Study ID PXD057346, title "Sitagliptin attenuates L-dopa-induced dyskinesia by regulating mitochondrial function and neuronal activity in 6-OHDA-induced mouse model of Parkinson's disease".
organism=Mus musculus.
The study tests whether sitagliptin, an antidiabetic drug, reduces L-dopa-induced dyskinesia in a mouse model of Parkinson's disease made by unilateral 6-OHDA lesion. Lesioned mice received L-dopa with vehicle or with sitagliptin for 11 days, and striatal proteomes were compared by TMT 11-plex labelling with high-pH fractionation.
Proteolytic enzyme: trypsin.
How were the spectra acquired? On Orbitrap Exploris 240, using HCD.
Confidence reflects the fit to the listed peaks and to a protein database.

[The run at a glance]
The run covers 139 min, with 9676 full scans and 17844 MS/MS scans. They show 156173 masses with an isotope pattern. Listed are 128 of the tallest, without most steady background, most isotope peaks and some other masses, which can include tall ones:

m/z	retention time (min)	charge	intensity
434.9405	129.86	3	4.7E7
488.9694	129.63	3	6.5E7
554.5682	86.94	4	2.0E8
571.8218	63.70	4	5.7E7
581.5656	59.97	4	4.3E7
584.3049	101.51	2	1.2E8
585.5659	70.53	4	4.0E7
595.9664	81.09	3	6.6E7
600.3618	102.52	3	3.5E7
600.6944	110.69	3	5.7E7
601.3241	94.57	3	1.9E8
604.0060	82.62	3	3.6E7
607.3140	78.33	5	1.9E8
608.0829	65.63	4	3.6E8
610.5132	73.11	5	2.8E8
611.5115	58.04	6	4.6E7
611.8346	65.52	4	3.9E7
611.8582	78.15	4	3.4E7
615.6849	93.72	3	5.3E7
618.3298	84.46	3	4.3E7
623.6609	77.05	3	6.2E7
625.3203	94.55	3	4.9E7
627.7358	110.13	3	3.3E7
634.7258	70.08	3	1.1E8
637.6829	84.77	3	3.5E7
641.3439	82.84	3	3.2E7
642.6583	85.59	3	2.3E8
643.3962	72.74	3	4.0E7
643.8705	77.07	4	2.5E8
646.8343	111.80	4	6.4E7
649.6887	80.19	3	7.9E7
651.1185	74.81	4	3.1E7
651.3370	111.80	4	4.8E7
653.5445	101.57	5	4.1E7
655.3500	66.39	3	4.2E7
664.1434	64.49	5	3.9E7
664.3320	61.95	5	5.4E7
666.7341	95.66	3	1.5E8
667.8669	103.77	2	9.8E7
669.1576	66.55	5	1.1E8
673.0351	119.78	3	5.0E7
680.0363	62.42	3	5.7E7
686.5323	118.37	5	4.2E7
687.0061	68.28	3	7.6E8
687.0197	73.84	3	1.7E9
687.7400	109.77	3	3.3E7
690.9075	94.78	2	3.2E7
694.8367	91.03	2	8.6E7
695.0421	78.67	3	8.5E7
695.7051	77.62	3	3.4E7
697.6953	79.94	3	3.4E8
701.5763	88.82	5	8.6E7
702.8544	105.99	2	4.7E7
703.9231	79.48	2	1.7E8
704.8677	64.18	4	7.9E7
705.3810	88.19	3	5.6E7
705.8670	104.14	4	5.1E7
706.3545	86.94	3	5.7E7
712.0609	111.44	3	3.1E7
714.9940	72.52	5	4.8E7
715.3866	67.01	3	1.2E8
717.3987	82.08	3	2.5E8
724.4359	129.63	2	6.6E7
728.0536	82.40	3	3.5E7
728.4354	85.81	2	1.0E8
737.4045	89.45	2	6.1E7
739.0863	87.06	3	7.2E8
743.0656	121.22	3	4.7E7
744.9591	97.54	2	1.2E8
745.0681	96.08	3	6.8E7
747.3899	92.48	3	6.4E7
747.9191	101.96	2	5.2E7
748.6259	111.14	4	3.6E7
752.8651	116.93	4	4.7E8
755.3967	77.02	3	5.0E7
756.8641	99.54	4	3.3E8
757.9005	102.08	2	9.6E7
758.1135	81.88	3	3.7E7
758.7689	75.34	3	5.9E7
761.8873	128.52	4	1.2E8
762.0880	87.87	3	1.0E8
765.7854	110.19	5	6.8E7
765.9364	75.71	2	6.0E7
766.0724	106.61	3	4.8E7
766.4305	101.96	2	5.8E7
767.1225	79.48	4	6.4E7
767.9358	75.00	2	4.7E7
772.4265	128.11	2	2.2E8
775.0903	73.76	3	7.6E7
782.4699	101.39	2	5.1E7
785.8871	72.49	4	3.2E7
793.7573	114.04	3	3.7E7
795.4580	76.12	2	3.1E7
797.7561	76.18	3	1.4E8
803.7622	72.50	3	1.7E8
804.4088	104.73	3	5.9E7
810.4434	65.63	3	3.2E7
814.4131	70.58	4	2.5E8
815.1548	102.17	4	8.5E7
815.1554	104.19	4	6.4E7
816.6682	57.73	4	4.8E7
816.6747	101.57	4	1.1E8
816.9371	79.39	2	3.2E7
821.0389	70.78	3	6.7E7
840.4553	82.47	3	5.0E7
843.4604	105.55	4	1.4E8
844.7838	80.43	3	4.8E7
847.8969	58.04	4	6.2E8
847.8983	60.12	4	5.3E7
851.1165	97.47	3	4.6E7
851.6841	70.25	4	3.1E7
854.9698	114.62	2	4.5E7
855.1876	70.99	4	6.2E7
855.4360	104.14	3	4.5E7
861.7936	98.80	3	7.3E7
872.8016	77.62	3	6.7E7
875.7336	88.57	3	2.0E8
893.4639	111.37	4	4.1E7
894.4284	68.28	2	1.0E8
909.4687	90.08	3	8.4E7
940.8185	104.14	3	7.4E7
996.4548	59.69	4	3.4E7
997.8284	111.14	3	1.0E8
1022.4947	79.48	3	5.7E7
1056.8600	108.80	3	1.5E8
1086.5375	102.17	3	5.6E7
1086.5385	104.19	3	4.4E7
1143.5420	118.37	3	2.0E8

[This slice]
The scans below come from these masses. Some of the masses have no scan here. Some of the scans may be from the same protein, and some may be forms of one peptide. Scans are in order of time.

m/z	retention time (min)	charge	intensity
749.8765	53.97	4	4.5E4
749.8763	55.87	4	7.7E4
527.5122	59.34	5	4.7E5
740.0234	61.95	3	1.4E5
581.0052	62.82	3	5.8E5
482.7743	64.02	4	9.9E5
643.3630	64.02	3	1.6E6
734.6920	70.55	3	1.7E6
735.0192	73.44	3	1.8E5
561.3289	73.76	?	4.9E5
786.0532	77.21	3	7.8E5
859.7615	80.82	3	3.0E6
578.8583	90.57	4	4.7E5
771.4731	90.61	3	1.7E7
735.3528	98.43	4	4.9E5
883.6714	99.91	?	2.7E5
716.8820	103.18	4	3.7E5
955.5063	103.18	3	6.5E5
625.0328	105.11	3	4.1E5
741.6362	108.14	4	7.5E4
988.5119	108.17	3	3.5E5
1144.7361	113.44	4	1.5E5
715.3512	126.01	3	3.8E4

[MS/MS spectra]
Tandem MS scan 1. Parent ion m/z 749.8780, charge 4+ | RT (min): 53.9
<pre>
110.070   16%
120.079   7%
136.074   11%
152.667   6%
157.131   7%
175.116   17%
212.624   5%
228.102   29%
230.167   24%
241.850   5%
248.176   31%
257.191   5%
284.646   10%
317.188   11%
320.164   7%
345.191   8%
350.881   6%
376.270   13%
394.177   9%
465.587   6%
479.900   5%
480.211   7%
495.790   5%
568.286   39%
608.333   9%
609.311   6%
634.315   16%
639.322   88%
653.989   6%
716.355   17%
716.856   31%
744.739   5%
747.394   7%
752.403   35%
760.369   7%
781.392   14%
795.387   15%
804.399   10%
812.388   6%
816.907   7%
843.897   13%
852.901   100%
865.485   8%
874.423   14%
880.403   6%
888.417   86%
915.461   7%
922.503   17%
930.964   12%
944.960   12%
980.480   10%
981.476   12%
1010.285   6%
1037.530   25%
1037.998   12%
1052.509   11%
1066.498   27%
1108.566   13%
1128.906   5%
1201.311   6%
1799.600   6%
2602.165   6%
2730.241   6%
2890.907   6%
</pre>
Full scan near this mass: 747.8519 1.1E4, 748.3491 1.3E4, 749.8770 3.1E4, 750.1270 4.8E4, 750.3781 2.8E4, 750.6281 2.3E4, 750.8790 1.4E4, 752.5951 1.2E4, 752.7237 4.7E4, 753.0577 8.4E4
Plausible peptides:
1) (+229.16)-DTSTIGQERVDSAN(+0.98)ALAN(+0.98)GLIAGGHAAR	high
Source protein: Spectrin beta chain (Sptbn2, Q68FG2)
Identified fragments:
imm(H): 110.070
y1: 175.116
tag ion: 230.167
y6++: 284.646
y3: 317.188
y7++: 320.164
b1: 345.191
y6: 568.286
b9++: 609.311
b4: 634.315
y7: 639.322
b11++: 716.355
b5: 747.394
y8: 752.403
b13++: 795.387
b14-H2O++: 843.897
b14++: 852.901
y9: 865.485
b15++: 888.417
y10: 922.503
b16++: 944.960
b17++: 980.480
y11: 1037.530
b18++: 1037.998
b19++: 1066.498
y12: 1108.566

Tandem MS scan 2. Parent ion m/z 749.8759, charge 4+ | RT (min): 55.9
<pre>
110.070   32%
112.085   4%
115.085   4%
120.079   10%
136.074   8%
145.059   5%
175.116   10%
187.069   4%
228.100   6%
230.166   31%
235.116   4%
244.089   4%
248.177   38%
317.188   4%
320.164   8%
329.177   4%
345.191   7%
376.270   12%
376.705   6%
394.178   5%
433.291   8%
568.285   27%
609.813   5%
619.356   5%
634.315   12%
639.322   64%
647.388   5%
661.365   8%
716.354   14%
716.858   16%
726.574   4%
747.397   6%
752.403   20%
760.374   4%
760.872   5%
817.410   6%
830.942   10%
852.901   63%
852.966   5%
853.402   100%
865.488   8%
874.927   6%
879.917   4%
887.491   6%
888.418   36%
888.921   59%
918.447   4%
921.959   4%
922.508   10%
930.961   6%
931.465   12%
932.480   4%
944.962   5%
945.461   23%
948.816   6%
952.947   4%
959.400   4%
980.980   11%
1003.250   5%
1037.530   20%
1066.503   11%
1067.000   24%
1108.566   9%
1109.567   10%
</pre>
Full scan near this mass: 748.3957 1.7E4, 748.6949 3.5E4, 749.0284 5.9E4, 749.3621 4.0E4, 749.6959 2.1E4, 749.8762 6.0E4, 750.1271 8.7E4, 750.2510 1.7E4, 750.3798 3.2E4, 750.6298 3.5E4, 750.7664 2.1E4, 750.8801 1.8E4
Same precursor as scan 1, but 2 min later. Recurring here: that scan's y6, y7, y7++, y8, y9, y10, y11 and y12.
Plausible peptides:
1) (+229.16)-DTSTIGQERVDSAN(+0.98)ALAN(+0.98)GLIAGGHAAR	fairly high
Source protein: Spectrin beta chain (Sptbn2, Q68FG2)
Identified fragments:
imm(H): 110.070
imm(R-NH3): 112.085
y1: 175.116
int. AN(+0.98): 187.069
tag ion: 230.166
int. AN(+0.98)G: 244.089
y3: 317.188
y7++: 320.164
b1: 345.191
y8++: 376.705
y6: 568.285
b4: 634.315
y7: 639.322
b11++: 716.354
b11++ 13C: 716.858
b5: 747.397
y8: 752.403
b14++: 852.901
b14++ 13C: 853.402
y9: 865.488
b15++: 888.418
b15++ 13C: 888.921
y10: 922.508
b7: 932.480
b16++: 944.962
y11: 1037.530
b19++: 1066.503
b19++ 13C: 1067.000
y12: 1108.566
y12 13C: 1109.567

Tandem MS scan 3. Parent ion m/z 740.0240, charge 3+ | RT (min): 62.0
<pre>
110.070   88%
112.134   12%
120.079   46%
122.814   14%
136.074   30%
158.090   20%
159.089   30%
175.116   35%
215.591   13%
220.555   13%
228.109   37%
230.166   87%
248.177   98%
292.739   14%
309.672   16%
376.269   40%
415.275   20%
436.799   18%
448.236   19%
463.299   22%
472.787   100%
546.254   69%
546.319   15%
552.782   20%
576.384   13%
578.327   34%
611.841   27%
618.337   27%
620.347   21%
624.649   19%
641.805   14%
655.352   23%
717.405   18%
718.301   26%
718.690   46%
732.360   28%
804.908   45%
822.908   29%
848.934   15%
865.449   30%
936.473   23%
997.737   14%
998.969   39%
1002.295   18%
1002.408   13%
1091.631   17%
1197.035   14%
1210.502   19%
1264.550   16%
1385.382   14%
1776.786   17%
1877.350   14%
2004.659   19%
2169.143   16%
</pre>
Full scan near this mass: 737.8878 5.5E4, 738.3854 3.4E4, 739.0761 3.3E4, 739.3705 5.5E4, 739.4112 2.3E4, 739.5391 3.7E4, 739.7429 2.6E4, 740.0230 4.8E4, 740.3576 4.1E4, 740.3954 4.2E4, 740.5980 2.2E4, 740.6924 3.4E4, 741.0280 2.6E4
Plausible peptides:
1) (+229.16)-K(+229.16)LEDFMSTM(+15.99)DANGER	fairly high
Source protein: Spectrin beta chain (Sptbn2, Q68FG2)
Identified fragments:
imm(F): 120.079
y1-NH3: 158.090
y1: 175.116
tag ion: 230.166
b3++: 415.275
b4++: 472.787
y5: 546.254
b5++: 546.319
b6++: 611.841
b7++: 655.352
precursor-CH4SO+++: 718.690
b5: 1091.631
y11-CH4SO: 1210.502

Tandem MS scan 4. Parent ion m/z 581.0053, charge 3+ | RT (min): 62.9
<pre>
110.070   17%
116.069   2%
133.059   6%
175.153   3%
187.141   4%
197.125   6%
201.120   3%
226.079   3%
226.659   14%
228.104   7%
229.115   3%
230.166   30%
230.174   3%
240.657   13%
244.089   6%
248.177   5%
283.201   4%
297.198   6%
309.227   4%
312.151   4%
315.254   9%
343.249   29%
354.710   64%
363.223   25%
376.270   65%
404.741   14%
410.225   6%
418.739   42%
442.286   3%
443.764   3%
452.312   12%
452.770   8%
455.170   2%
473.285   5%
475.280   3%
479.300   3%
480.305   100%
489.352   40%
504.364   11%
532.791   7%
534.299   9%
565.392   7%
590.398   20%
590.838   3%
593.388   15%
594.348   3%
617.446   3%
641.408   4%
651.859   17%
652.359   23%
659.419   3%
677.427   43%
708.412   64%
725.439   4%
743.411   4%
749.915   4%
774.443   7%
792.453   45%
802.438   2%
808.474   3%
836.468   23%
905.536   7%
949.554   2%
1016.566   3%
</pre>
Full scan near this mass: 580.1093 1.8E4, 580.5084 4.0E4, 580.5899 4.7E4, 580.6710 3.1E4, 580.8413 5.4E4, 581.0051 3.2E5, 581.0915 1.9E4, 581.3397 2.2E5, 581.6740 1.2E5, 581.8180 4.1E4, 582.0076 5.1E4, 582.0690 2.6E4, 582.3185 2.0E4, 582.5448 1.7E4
Plausible peptides:
1) (+229.16)-LHIDQIDSTLK(+229.16)	high
Source protein: Vascular cell adhesion protein 1 (Vcam1, P29533)
Identified fragments:
imm(H): 110.070
int. ID-CO: 201.120
int. ID: 229.115
tag ion: 230.166
b2++: 240.657
int. DQ: 244.089
b3++: 297.198
a1: 315.254
b1: 343.249
b4++: 354.710
y1: 376.270
b5-NH3++: 410.225
b5++: 418.739
a2: 452.312
b6++: 475.280
b2: 480.305
y2: 489.352
b7++: 532.791
a3: 565.392
y3: 590.398
b3: 593.388
y4-H2O: 659.419
y4: 677.427
b4: 708.412
y5-H2O: 774.443
y5: 792.453
a5: 808.474
b5: 836.468
y6: 905.536
b6: 949.554
y7-NH3: 1016.566

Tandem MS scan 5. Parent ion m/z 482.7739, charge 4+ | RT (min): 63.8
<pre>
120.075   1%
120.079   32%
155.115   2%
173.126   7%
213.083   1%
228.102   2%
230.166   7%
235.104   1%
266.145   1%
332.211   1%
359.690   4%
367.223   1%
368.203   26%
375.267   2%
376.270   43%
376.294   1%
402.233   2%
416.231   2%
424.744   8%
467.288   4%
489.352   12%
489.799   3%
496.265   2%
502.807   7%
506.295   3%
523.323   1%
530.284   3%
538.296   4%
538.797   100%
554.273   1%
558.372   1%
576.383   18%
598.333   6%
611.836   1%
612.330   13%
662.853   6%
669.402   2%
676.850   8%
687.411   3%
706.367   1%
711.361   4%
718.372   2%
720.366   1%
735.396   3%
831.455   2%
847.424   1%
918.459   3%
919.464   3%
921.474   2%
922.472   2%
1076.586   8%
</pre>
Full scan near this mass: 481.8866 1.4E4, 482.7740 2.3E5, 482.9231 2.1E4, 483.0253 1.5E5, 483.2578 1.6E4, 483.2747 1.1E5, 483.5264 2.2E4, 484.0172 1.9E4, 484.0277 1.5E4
Plausible peptides:
1) (+229.16)-HRPDLLDFESLK(+229.16)	high
Source protein: Spectrin beta chain (Sptbn2, Q68FG2)
Identified fragments:
imm(F): 120.079
int. PD: 213.083
tag ion: 230.166
b4-NH3++: 359.690
b1: 367.223
b4++: 368.203
y1: 376.270
b5-NH3++: 416.231
b5++: 424.744
y2: 489.352
b2-NH3: 506.295
b2: 523.323
b7-NH3++: 530.284
b7++: 538.797
int. PDLLD: 554.273
y3-H2O: 558.372
y3: 576.383
b8++: 612.330
b9++: 676.850
y4-H2O: 687.411
b10-H2O++: 711.361
b4-NH3: 718.372
b10++: 720.366
b4: 735.396
b5-NH3: 831.455
b7: 1076.586

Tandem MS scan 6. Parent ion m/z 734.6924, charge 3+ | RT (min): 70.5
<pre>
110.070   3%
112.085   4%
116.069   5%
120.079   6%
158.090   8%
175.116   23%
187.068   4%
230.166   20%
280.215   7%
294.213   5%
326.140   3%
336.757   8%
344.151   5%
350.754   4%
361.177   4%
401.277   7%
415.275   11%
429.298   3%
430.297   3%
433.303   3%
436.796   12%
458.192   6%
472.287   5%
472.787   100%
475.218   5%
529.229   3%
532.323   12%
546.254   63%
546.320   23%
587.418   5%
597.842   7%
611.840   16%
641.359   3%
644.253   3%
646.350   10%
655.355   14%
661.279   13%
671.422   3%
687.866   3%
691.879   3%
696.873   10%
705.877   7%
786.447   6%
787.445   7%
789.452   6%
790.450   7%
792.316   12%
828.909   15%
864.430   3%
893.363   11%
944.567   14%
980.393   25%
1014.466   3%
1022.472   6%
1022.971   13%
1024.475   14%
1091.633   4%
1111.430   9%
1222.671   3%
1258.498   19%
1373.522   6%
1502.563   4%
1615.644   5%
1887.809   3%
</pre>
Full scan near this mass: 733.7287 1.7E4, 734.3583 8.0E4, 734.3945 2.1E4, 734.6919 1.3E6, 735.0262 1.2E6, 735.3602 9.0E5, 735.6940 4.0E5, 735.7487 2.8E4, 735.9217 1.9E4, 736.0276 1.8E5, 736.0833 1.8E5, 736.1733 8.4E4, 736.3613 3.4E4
Relative to scan 3, this peptide measures about 15.99 Da lighter. Shared peaks include scan 3's b3++, b4++, b5, b5++, b6++, b7++, y1 and y5.
Plausible peptides:
1) (+229.16)-K(+229.16)LEDFMSTMDANGER	high
Source protein: Spectrin beta chain (Sptbn2, Q68FG2)
Identified fragments:
imm(R-NH3): 112.085
imm(F): 120.079
y1-NH3: 158.090
y1: 175.116
int. DA: 187.068
tag ion: 230.166
b1++: 294.213
y3-NH3: 344.151
b2++: 350.754
y3: 361.177
b3++: 415.275
y4-NH3: 458.192
b4++: 472.787
y4: 475.218
y5-NH3: 529.229
y5: 546.254
b5++: 546.320
b1: 587.418
b6++: 611.840
y6-NH3: 644.253
b7-H2O++: 646.350
b7++: 655.355
y6: 661.279
b8-H2O++: 696.873
b8++: 705.877
y7: 792.316
b10++: 828.909
b11++: 864.430
y8: 893.363
b4: 944.567
y9: 980.393
b5: 1091.633
y10: 1111.430
b6: 1222.671
y11: 1258.498
y12: 1373.522
y13: 1502.563
y14: 1615.644

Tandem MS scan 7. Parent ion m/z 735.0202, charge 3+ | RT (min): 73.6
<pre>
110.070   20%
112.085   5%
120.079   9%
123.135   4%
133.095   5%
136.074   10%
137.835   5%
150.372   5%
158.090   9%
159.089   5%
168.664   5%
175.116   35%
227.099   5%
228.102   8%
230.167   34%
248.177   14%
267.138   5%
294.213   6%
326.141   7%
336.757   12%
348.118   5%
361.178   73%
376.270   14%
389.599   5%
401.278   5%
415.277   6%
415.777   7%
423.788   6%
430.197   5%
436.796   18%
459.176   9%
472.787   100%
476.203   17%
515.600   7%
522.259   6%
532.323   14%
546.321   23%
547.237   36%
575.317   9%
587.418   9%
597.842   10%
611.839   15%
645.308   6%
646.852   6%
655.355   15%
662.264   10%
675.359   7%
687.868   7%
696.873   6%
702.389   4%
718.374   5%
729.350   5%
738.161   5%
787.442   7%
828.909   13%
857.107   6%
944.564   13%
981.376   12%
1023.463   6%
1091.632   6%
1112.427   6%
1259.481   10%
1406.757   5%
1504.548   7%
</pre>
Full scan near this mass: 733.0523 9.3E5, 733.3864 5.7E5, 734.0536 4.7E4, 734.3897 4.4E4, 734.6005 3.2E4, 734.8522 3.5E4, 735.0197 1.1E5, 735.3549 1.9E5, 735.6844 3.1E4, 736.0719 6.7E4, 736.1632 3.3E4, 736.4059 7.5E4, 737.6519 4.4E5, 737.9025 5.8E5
Compared with scan 6, the neutral mass is about 0.98 Da heavier. Shared peaks include that scan's b4++, b5, b5++, b6++, b7++, b10++, y1 and y3. Moved by the same mass: that scan's y4 to 476.203, y5 to 547.237, y6 to 662.264, y9 to 981.376, y10 to 1112.427.
Plausible peptides:
1) (+229.16)-K(+229.16)LEDFMSTMDAN(+0.98)GER	high
Source protein: Spectrin beta chain (Sptbn2, Q68FG2)
Identified fragments:
imm(R-NH3): 112.085
imm(F): 120.079
y1-NH3: 158.090
y1: 175.116
tag ion: 230.167
b1++: 294.213
int. TMD: 348.118
y3: 361.178
b3++: 415.277
y4-NH3: 459.176
b4++: 472.787
y4: 476.203
b5++: 546.321
y5: 547.237
b1: 587.418
b6++: 611.839
b7++: 655.355
y6: 662.264
b8-H2O++: 696.873
precursor-NH3+++: 729.350
b10++: 828.909
b4: 944.564
y9: 981.376
b5: 1091.632
y10: 1112.427
y11: 1259.481

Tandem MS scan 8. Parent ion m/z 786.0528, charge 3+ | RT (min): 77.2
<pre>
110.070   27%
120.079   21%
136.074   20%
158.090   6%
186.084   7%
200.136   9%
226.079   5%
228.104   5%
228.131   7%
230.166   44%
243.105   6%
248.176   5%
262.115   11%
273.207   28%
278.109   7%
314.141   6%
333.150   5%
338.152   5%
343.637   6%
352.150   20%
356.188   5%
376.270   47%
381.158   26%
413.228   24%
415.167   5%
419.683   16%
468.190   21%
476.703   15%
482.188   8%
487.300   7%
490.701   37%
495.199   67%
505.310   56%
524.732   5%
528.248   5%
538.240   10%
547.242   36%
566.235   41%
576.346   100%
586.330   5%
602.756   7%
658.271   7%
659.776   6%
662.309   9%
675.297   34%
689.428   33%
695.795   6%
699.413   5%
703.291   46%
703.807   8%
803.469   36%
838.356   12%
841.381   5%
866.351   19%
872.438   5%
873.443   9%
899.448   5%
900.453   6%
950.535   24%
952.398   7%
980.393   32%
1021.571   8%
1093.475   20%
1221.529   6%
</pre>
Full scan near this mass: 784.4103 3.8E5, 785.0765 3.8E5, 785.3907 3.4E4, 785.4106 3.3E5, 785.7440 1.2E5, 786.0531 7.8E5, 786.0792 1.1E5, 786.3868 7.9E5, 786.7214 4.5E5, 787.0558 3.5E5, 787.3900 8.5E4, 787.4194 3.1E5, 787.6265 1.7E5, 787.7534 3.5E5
Plausible peptides:
1) (+229.16)-C(+47.98)NAHYNLQNAFNLAEK(+229.16)	fairly high
Source protein: Spectrin beta chain (Sptbn2, Q68FG2)
Identified fragments:
imm(H): 110.070
imm(F): 120.079
imm(Y): 136.074
int. NA-CO: 158.090
int. NA: 186.084
int. NL-CO: 200.136
int. NL: 228.131
tag ion: 230.166
int. QN: 243.105
int. FN: 262.115
int. YN: 278.109
int. QNA: 314.141
int. NAF: 333.150
b4-NH3++: 343.637
b4++: 352.150
int. NLQ: 356.188
y1: 376.270
b1: 381.158
int. HYN: 415.167
b6-NH3++: 482.188
y2-H2O: 487.300
b6++: 490.701
b2: 495.199
y2: 505.310
int. HYNL: 528.248
a3: 538.240
b7++: 547.242
b3: 566.235
y3: 576.346
b8-NH3++: 602.756
b9-NH3++: 659.776
a4: 675.297
y4: 689.428
b4: 703.291
b10++: 703.807
y5: 803.469
a5: 838.356
b5: 866.351
y6: 950.535
a6: 952.398
b6: 980.393
y7: 1021.571
b7: 1093.475
b8: 1221.529

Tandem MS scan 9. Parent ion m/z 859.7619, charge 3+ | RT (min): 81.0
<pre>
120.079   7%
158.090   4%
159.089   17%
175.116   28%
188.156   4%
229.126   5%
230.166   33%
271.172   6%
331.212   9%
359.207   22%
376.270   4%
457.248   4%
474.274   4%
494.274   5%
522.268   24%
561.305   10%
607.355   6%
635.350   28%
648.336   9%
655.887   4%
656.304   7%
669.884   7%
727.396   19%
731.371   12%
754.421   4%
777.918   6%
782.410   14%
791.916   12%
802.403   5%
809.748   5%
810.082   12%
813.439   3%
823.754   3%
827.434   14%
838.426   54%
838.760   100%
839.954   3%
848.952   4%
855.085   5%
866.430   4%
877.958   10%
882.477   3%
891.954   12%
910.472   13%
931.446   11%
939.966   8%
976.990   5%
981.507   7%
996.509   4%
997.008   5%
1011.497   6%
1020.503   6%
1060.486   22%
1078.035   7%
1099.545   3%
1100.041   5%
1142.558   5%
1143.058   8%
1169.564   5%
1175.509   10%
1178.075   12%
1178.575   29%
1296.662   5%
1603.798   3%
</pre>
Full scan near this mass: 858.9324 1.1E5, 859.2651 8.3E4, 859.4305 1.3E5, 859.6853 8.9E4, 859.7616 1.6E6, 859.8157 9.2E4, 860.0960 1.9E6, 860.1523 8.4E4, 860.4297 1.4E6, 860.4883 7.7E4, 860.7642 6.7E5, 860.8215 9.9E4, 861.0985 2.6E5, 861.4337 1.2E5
Plausible peptides:
1) (+229.16)-EYLFQAK(+229.16)DEAEM(+15.99)SSWLR	high
Source protein: Spectrin beta chain (Sptbn2, Q68FG2)
Identified fragments:
imm(F): 120.079
y1-NH3: 158.090
imm(W): 159.089
y1: 175.116
y3-NH3++: 229.126
tag ion: 230.166
y2-NH3: 271.172
a1: 331.212
b1: 359.207
y3-NH3: 457.248
y3: 474.274
a2: 494.274
b2: 522.268
y4: 561.305
a3: 607.355
b3: 635.350
y5: 648.336
b7++: 669.884
b8++: 727.396
y6-CH4SO: 731.371
a4: 754.421
b4: 782.410
b9++: 791.916
b10++: 827.434
precursor-CH4SO+++: 838.426
precursor-CH4SO+++ 13C: 838.760
a5: 882.477
b11++: 891.954
b5: 910.472
y8-CH4SO: 931.446
b6: 981.507
y9-CH4SO: 1060.486
y10-CH4SO: 1175.509
y12-CH4SO: 1603.798

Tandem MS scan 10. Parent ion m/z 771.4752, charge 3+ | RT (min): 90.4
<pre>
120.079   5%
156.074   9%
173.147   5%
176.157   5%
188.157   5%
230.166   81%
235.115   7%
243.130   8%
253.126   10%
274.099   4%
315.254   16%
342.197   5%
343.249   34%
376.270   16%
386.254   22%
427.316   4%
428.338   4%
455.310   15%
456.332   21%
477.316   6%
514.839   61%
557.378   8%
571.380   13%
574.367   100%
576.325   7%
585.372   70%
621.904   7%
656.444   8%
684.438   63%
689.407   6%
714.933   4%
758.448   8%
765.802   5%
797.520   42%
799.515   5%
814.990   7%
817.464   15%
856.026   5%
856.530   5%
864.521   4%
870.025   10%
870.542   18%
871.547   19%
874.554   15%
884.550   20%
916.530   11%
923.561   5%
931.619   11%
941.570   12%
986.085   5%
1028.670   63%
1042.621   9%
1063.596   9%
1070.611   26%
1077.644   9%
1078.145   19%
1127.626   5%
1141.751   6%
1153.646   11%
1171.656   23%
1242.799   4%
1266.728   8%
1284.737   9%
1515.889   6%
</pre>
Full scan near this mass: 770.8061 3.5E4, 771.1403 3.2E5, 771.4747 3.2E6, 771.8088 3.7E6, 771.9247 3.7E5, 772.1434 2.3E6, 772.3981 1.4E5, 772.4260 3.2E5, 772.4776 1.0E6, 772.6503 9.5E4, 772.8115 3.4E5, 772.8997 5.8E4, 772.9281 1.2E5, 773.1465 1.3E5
Plausible peptides:
1) (+229.16)-LLEVLSGETLPK(+229.16)PTK(+229.16)	high
Source protein: Spectrin beta chain (Sptbn2, Q68FG2)
Identified fragments:
tag ion: 230.166
int. LE: 243.130
int. SGE: 274.099
a1: 315.254
int. LEV: 342.197
b1: 343.249
y1: 376.270
int. PK(+229.16)-CO: 427.316
a2: 428.338
int. PK(+229.16): 455.310
b2: 456.332
y2: 477.316
y5++: 514.839
a3: 557.378
y6++: 571.380
y3: 574.367
b3: 585.372
y7++: 621.904
a4: 656.444
b4: 684.438
y9++: 714.933
y10++: 758.448
precursor-NH3+++: 765.802
b5: 797.520
y11++: 814.990
y12++: 864.521
b12++: 870.025
b6: 884.550
b7-H2O: 923.561
y4: 931.619
b7: 941.570
y5: 1028.670
a8: 1042.621
b8: 1070.611
y6: 1141.751
b9-H2O: 1153.646
b9: 1171.656
y7: 1242.799
b10-H2O: 1266.728
b10: 1284.737
y10: 1515.889

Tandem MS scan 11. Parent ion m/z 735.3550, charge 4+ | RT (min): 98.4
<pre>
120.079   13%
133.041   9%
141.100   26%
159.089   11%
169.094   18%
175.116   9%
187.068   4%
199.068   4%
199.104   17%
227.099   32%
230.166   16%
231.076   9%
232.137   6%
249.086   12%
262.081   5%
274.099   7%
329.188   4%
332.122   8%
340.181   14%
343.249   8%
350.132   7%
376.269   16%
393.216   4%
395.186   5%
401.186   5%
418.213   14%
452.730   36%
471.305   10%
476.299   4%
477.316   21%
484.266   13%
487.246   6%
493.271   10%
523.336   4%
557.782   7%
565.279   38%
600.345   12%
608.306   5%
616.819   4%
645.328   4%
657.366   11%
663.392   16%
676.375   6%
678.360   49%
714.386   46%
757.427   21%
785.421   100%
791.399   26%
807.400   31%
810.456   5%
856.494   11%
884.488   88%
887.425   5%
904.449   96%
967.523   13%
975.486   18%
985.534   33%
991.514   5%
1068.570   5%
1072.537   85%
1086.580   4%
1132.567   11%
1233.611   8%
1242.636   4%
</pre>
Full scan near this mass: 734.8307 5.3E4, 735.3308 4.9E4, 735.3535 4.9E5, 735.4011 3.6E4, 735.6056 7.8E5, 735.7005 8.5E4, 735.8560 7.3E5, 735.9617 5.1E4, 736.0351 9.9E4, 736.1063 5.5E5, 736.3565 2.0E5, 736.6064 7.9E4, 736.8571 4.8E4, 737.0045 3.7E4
Plausible peptides:
1) (+229.16)-LQEGGAVTM(+15.99)TC(+57.02)SSEGLPAPEIFWGR	high
Source protein: Vascular cell adhesion protein 1 (Vcam1, P29533)
Identified fragments:
imm(F): 120.079
imm(C(cam)): 133.041
int. PA-CO: 141.100
imm(W): 159.089
int. PA: 169.094
y1: 175.116
int. EG: 187.068
int. PE-CO: 199.104
int. PE: 227.099
tag ion: 230.166
int. TM(+15.99)-H2O: 231.076
y2: 232.137
int. TM(+15.99): 249.086
int. TC(+57.02): 262.081
int. SEG: 274.099
int. TM(+15.99)T-H2O: 332.122
int. PEI: 340.181
b1: 343.249
int. TM(+15.99)T: 350.132
int. PAPE: 395.186
y3-NH3: 401.186
y3: 418.213
y7++: 452.730
b2: 471.305
int. PEIF: 487.246
y4: 565.279
b3: 600.345
b4: 657.366
y5: 678.360
b5: 714.386
a6: 757.427
b6: 785.421
y6: 807.400
a7: 856.494
b7: 884.488
y7-NH3: 887.425
y7: 904.449
b8-H2O: 967.523
y8: 975.486
b8: 985.534
b9-CH4SO: 1068.570
y9: 1072.537
b9: 1132.567
b10: 1233.611
y11: 1242.636

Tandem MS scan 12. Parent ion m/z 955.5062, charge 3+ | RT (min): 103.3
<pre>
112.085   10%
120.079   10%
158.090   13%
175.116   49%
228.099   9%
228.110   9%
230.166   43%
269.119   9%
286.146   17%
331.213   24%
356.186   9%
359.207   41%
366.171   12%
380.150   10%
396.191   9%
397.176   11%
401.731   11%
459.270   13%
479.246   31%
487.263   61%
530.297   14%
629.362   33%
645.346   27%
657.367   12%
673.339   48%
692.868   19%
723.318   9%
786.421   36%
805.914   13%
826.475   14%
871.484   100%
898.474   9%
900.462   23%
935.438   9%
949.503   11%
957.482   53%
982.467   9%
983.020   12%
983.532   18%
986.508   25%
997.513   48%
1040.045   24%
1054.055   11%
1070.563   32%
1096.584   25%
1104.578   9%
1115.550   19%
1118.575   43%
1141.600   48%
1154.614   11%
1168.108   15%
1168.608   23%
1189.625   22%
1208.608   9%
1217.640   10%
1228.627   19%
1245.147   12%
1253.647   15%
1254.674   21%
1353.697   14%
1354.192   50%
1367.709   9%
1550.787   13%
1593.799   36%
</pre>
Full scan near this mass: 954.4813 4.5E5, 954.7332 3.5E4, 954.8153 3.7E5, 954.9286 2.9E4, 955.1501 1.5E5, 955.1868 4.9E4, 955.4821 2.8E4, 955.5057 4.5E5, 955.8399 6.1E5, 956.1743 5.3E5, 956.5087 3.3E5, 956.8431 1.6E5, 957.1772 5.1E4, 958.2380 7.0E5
Plausible peptides:
1) (+229.16)-EQWLNGLALPERLEDLEVVQQR	high
Source protein: Spectrin beta chain (Sptbn2, Q68FG2)
Identified fragments:
imm(R-NH3): 112.085
y1-NH3: 158.090
y1: 175.116
tag ion: 230.166
y2-NH3: 286.146
a1: 331.213
int. VQQ: 356.186
b1: 359.207
a2: 459.270
b2: 487.263
y4: 530.297
y5: 629.362
a3: 645.346
b3: 673.339
y11++: 692.868
b4: 786.421
y13++: 805.914
y7: 871.484
b5: 900.462
precursor-H2O+++: 949.503
b6: 957.482
y17++: 983.020
y8: 986.508
b15++: 997.513
y18++: 1040.045
b16++: 1054.055
b7: 1070.563
y19++: 1096.584
y9: 1115.550
b17++: 1118.575
b8: 1141.600
b18++: 1168.108
b18++ 13C: 1168.608
y20++: 1189.625
b19++: 1217.640
y10: 1228.627
y21-NH3++: 1245.147
y21++: 1253.647
b9: 1254.674
y11-NH3: 1367.709
y13-NH3: 1593.799

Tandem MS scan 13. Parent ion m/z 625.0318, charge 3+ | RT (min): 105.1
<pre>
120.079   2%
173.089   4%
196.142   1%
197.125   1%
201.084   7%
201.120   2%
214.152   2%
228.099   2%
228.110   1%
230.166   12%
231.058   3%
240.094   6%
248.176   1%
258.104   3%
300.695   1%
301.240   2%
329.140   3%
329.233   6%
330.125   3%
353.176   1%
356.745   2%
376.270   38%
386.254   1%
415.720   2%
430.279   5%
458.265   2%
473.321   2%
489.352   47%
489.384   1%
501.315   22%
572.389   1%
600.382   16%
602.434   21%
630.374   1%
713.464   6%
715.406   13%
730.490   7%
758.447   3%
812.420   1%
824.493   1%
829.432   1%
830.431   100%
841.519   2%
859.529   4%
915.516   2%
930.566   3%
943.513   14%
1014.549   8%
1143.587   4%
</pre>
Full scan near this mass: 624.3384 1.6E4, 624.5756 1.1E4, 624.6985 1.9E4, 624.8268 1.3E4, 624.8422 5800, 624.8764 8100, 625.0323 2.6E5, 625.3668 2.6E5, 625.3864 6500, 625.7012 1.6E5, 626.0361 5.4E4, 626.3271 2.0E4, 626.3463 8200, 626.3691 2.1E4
Plausible peptides:
1) (+229.16)-VTAVN(+0.98)DIAEQLLK(+229.16)	high
Source protein: Spectrin beta chain (Sptbn2, Q68FG2)
Identified fragments:
int. TA: 173.089
int. AE: 201.084
tag ion: 230.166
int. N(+0.98)D: 231.058
int. EQ-H2O: 240.094
int. EQ: 258.104
a1: 301.240
int. AEQ: 329.140
b1: 329.233
int. VN(+0.98)D: 330.125
y1: 376.270
b2: 430.279
a3: 473.321
y2: 489.352
b3: 501.315
a4: 572.389
b4: 600.382
y3: 602.434
y4-NH3: 713.464
b5: 715.406
y4: 730.490
b6-H2O: 812.420
b6: 830.431
y5-H2O: 841.519
y5: 859.529
a7: 915.516
y6: 930.566
b7: 943.513
b8: 1014.549
b9: 1143.587

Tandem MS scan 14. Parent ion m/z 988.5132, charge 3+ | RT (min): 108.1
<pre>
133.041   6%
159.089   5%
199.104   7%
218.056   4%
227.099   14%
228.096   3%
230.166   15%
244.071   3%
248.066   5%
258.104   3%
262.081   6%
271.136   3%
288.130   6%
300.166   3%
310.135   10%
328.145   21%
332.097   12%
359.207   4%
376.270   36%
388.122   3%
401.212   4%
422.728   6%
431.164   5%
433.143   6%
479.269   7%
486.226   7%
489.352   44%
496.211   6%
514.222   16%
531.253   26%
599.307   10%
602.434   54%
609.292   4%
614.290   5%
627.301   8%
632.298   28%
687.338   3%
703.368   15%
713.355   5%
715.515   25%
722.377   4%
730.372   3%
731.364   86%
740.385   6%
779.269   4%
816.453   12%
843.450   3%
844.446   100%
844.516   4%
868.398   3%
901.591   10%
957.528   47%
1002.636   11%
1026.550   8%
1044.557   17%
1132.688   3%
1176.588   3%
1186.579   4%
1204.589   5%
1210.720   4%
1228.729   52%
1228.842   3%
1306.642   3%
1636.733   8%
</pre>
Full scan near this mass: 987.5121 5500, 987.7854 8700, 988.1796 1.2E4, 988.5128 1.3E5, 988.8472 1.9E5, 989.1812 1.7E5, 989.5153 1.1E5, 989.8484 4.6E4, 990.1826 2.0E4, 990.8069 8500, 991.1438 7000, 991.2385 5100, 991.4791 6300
Plausible peptides:
1) (+229.16)-EGDTVIISC(+57.02)TC(+57.02)GNVPETWIILK(+229.16)	high
Source protein: Vascular cell adhesion protein 1 (Vcam1, P29533)
Identified fragments:
imm(C(cam)): 133.041
imm(W): 159.089
int. PE-CO: 199.104
int. C(+57.02)G: 218.056
int. PE: 227.099
tag ion: 230.166
int. C(+57.02)T-H2O: 244.071
int. SC(+57.02): 248.066
int. C(+57.02)T: 262.081
int. GNV: 271.136
int. TW: 288.130
int. WI: 300.166
int. PET-H2O: 310.135
int. PET: 328.145
int. C(+57.02)GN: 332.097
b1: 359.207
y1: 376.270
int. TWI: 401.212
int. C(+57.02)GNV: 431.164
int. TC(+57.02)GN: 433.143
y2: 489.352
int. PETW: 514.222
b3: 531.253
y3: 602.434
b4-H2O: 614.290
int. PETWI: 627.301
b4: 632.298
a5: 703.368
b5-H2O: 713.355
y4: 715.515
b5: 731.364
int. PETWII: 740.385
a6: 816.453
b6: 844.446
y5: 901.591
b7: 957.528
y6: 1002.636
b8-H2O: 1026.550
b8: 1044.557
a9: 1176.588
b9-H2O: 1186.579
b9: 1204.589
y8-H2O: 1210.720
y8: 1228.729
b13: 1636.733

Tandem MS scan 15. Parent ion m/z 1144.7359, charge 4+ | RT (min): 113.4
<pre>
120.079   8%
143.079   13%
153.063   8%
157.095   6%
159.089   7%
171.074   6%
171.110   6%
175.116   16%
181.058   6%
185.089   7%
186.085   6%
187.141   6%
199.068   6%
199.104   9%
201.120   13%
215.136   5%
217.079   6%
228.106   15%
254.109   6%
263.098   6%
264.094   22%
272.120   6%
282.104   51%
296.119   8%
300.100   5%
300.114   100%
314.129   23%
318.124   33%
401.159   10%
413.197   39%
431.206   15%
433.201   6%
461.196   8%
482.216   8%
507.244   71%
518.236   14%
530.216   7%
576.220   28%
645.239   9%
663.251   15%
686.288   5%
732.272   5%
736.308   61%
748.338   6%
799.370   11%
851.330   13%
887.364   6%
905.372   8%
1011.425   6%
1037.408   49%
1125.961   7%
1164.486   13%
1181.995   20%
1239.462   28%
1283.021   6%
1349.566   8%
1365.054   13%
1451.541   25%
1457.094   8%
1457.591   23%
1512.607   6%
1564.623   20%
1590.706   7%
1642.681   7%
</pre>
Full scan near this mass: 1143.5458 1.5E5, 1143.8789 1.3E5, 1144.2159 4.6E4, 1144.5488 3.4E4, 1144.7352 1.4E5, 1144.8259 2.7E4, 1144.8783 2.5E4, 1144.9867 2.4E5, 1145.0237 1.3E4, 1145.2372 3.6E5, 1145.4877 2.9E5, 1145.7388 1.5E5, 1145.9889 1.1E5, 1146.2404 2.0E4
Plausible peptides:
1) (+42.01)-SSTLSPTDFDSLEIQGQYSDINNRWDLPDSDWDNDSSSAR	fairly high
Source protein: Spectrin beta chain (Sptbn2, Q68FG2)
Identified fragments:
imm(F): 120.079
int. SP-CO: 157.095
imm(W): 159.089
int. PT-CO: 171.110
y1: 175.116
int. SP: 185.089
int. QG: 186.085
int. TL-CO: 187.141
b2-H2O: 199.068
int. PT: 199.104
int. LS: 201.120
int. TL: 215.136
b2: 217.079
int. DF: 263.098
int. PTD-H2O: 296.119
b3-H2O: 300.114
int. PTD: 314.129
b3: 318.124
int. SPTD: 401.159
b4-H2O: 413.197
b4: 431.206
int. PTDF: 461.196
y5: 507.244
b5: 518.236
int. PTDFD: 576.220
int. PTDFDS: 663.251
y7: 736.308
y8: 851.330
y9: 1037.408
y20++: 1181.995
y11: 1239.462
y22++: 1283.021
y13: 1451.541
y25++: 1457.094
y25++ 13C: 1457.591
y26-NH3++: 1512.607
y14: 1564.623

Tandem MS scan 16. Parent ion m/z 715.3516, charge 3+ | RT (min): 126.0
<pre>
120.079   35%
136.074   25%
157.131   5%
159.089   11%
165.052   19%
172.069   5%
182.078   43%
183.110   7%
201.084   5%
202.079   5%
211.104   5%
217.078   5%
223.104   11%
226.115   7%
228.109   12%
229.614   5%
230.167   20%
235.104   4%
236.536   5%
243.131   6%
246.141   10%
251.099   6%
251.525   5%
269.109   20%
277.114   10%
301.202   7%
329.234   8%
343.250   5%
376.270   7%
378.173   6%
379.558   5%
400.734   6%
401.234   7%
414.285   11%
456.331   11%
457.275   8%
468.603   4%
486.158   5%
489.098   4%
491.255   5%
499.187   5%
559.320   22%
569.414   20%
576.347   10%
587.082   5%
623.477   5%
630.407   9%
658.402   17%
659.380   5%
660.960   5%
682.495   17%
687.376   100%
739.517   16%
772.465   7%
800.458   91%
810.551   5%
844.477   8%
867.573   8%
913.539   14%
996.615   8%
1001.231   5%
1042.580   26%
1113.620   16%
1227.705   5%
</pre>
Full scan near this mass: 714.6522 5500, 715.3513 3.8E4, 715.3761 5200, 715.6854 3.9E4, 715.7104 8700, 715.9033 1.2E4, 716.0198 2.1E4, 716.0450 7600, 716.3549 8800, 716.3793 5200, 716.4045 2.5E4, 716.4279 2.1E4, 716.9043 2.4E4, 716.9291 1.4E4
Plausible peptides:
1) (+229.16)-VTEQLIEAISNGDFESY	high
Source protein: Calcium/calmodulin-dependent protein kinase type II subunit alpha (Camk2a, P11798)
Identified fragments:
imm(F): 120.079
imm(Y): 136.074
int. NG: 172.069
y1: 182.078
int. EA: 201.084
int. SN: 202.079
int. ES: 217.078
tag ion: 230.167
int. IE: 243.131
y2-H2O: 251.099
y2: 269.109
int. FE: 277.114
b1: 329.234
b3: 559.320
a4: 659.380
b4: 687.376
a5: 772.465
b5: 800.458
b6: 913.539
b7: 1042.580
b8: 1113.620

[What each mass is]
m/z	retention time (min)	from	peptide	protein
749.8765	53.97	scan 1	(+229.16)-DTSTIGQERVDSAN(+0.98)ALAN(+0.98)GLIAGGHAAR	Sptbn2
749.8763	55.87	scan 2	(+229.16)-DTSTIGQERVDSAN(+0.98)ALAN(+0.98)GLIAGGHAAR	Sptbn2
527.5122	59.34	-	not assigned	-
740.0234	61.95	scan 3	(+229.16)-K(+229.16)LEDFMSTM(+15.99)DANGER	Sptbn2
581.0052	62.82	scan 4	(+229.16)-LHIDQIDSTLK(+229.16)	Vcam1
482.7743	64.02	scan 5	(+229.16)-HRPDLLDFESLK(+229.16)	Sptbn2
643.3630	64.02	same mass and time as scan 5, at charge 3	(+229.16)-HRPDLLDFESLK(+229.16)	Sptbn2
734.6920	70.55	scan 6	(+229.16)-K(+229.16)LEDFMSTMDANGER	Sptbn2
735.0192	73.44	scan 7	(+229.16)-K(+229.16)LEDFMSTMDAN(+0.98)GER	Sptbn2
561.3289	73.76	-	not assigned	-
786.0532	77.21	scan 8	(+229.16)-C(+47.98)NAHYNLQNAFNLAEK(+229.16)	Sptbn2
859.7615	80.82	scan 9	(+229.16)-EYLFQAK(+229.16)DEAEM(+15.99)SSWLR	Sptbn2
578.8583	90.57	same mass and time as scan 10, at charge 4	(+229.16)-LLEVLSGETLPK(+229.16)PTK(+229.16)	Sptbn2
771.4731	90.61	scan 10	(+229.16)-LLEVLSGETLPK(+229.16)PTK(+229.16)	Sptbn2
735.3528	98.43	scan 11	(+229.16)-LQEGGAVTM(+15.99)TC(+57.02)SSEGLPAPEIFWGR	Vcam1
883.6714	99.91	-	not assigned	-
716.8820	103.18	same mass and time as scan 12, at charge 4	(+229.16)-EQWLNGLALPERLEDLEVVQQR	Sptbn2
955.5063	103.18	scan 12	(+229.16)-EQWLNGLALPERLEDLEVVQQR	Sptbn2
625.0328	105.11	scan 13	(+229.16)-VTAVN(+0.98)DIAEQLLK(+229.16)	Sptbn2
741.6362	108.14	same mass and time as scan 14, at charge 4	(+229.16)-EGDTVIISC(+57.02)TC(+57.02)GNVPETWIILK(+229.16)	Vcam1
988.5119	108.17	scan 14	(+229.16)-EGDTVIISC(+57.02)TC(+57.02)GNVPETWIILK(+229.16)	Vcam1
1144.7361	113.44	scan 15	(+42.01)-SSTLSPTDFDSLEIQGQYSDINNRWDLPDSDWDNDSSSAR	Sptbn2
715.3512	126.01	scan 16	(+229.16)-VTEQLIEAISNGDFESY	Camk2a

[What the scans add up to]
- Scans 1, 2, 3, 5, 6, 7, 8, 9, 10, 12, 13 and 15: 9 peptides of Spectrin beta chain (Sptbn2, Q68FG2). These scans cover residues 2-41, 94-108, 218-229, 231-246, 872-893, 908-920, 1213-1227, 1742-1769 and 2305-2321 of its 2388 residues.
- Scans 4, 11 and 14: 3 peptides of Vascular cell adhesion protein 1 (Vcam1, P29533). These scans cover residues 199-209, 236-260 and 615-636 of its 739 residues.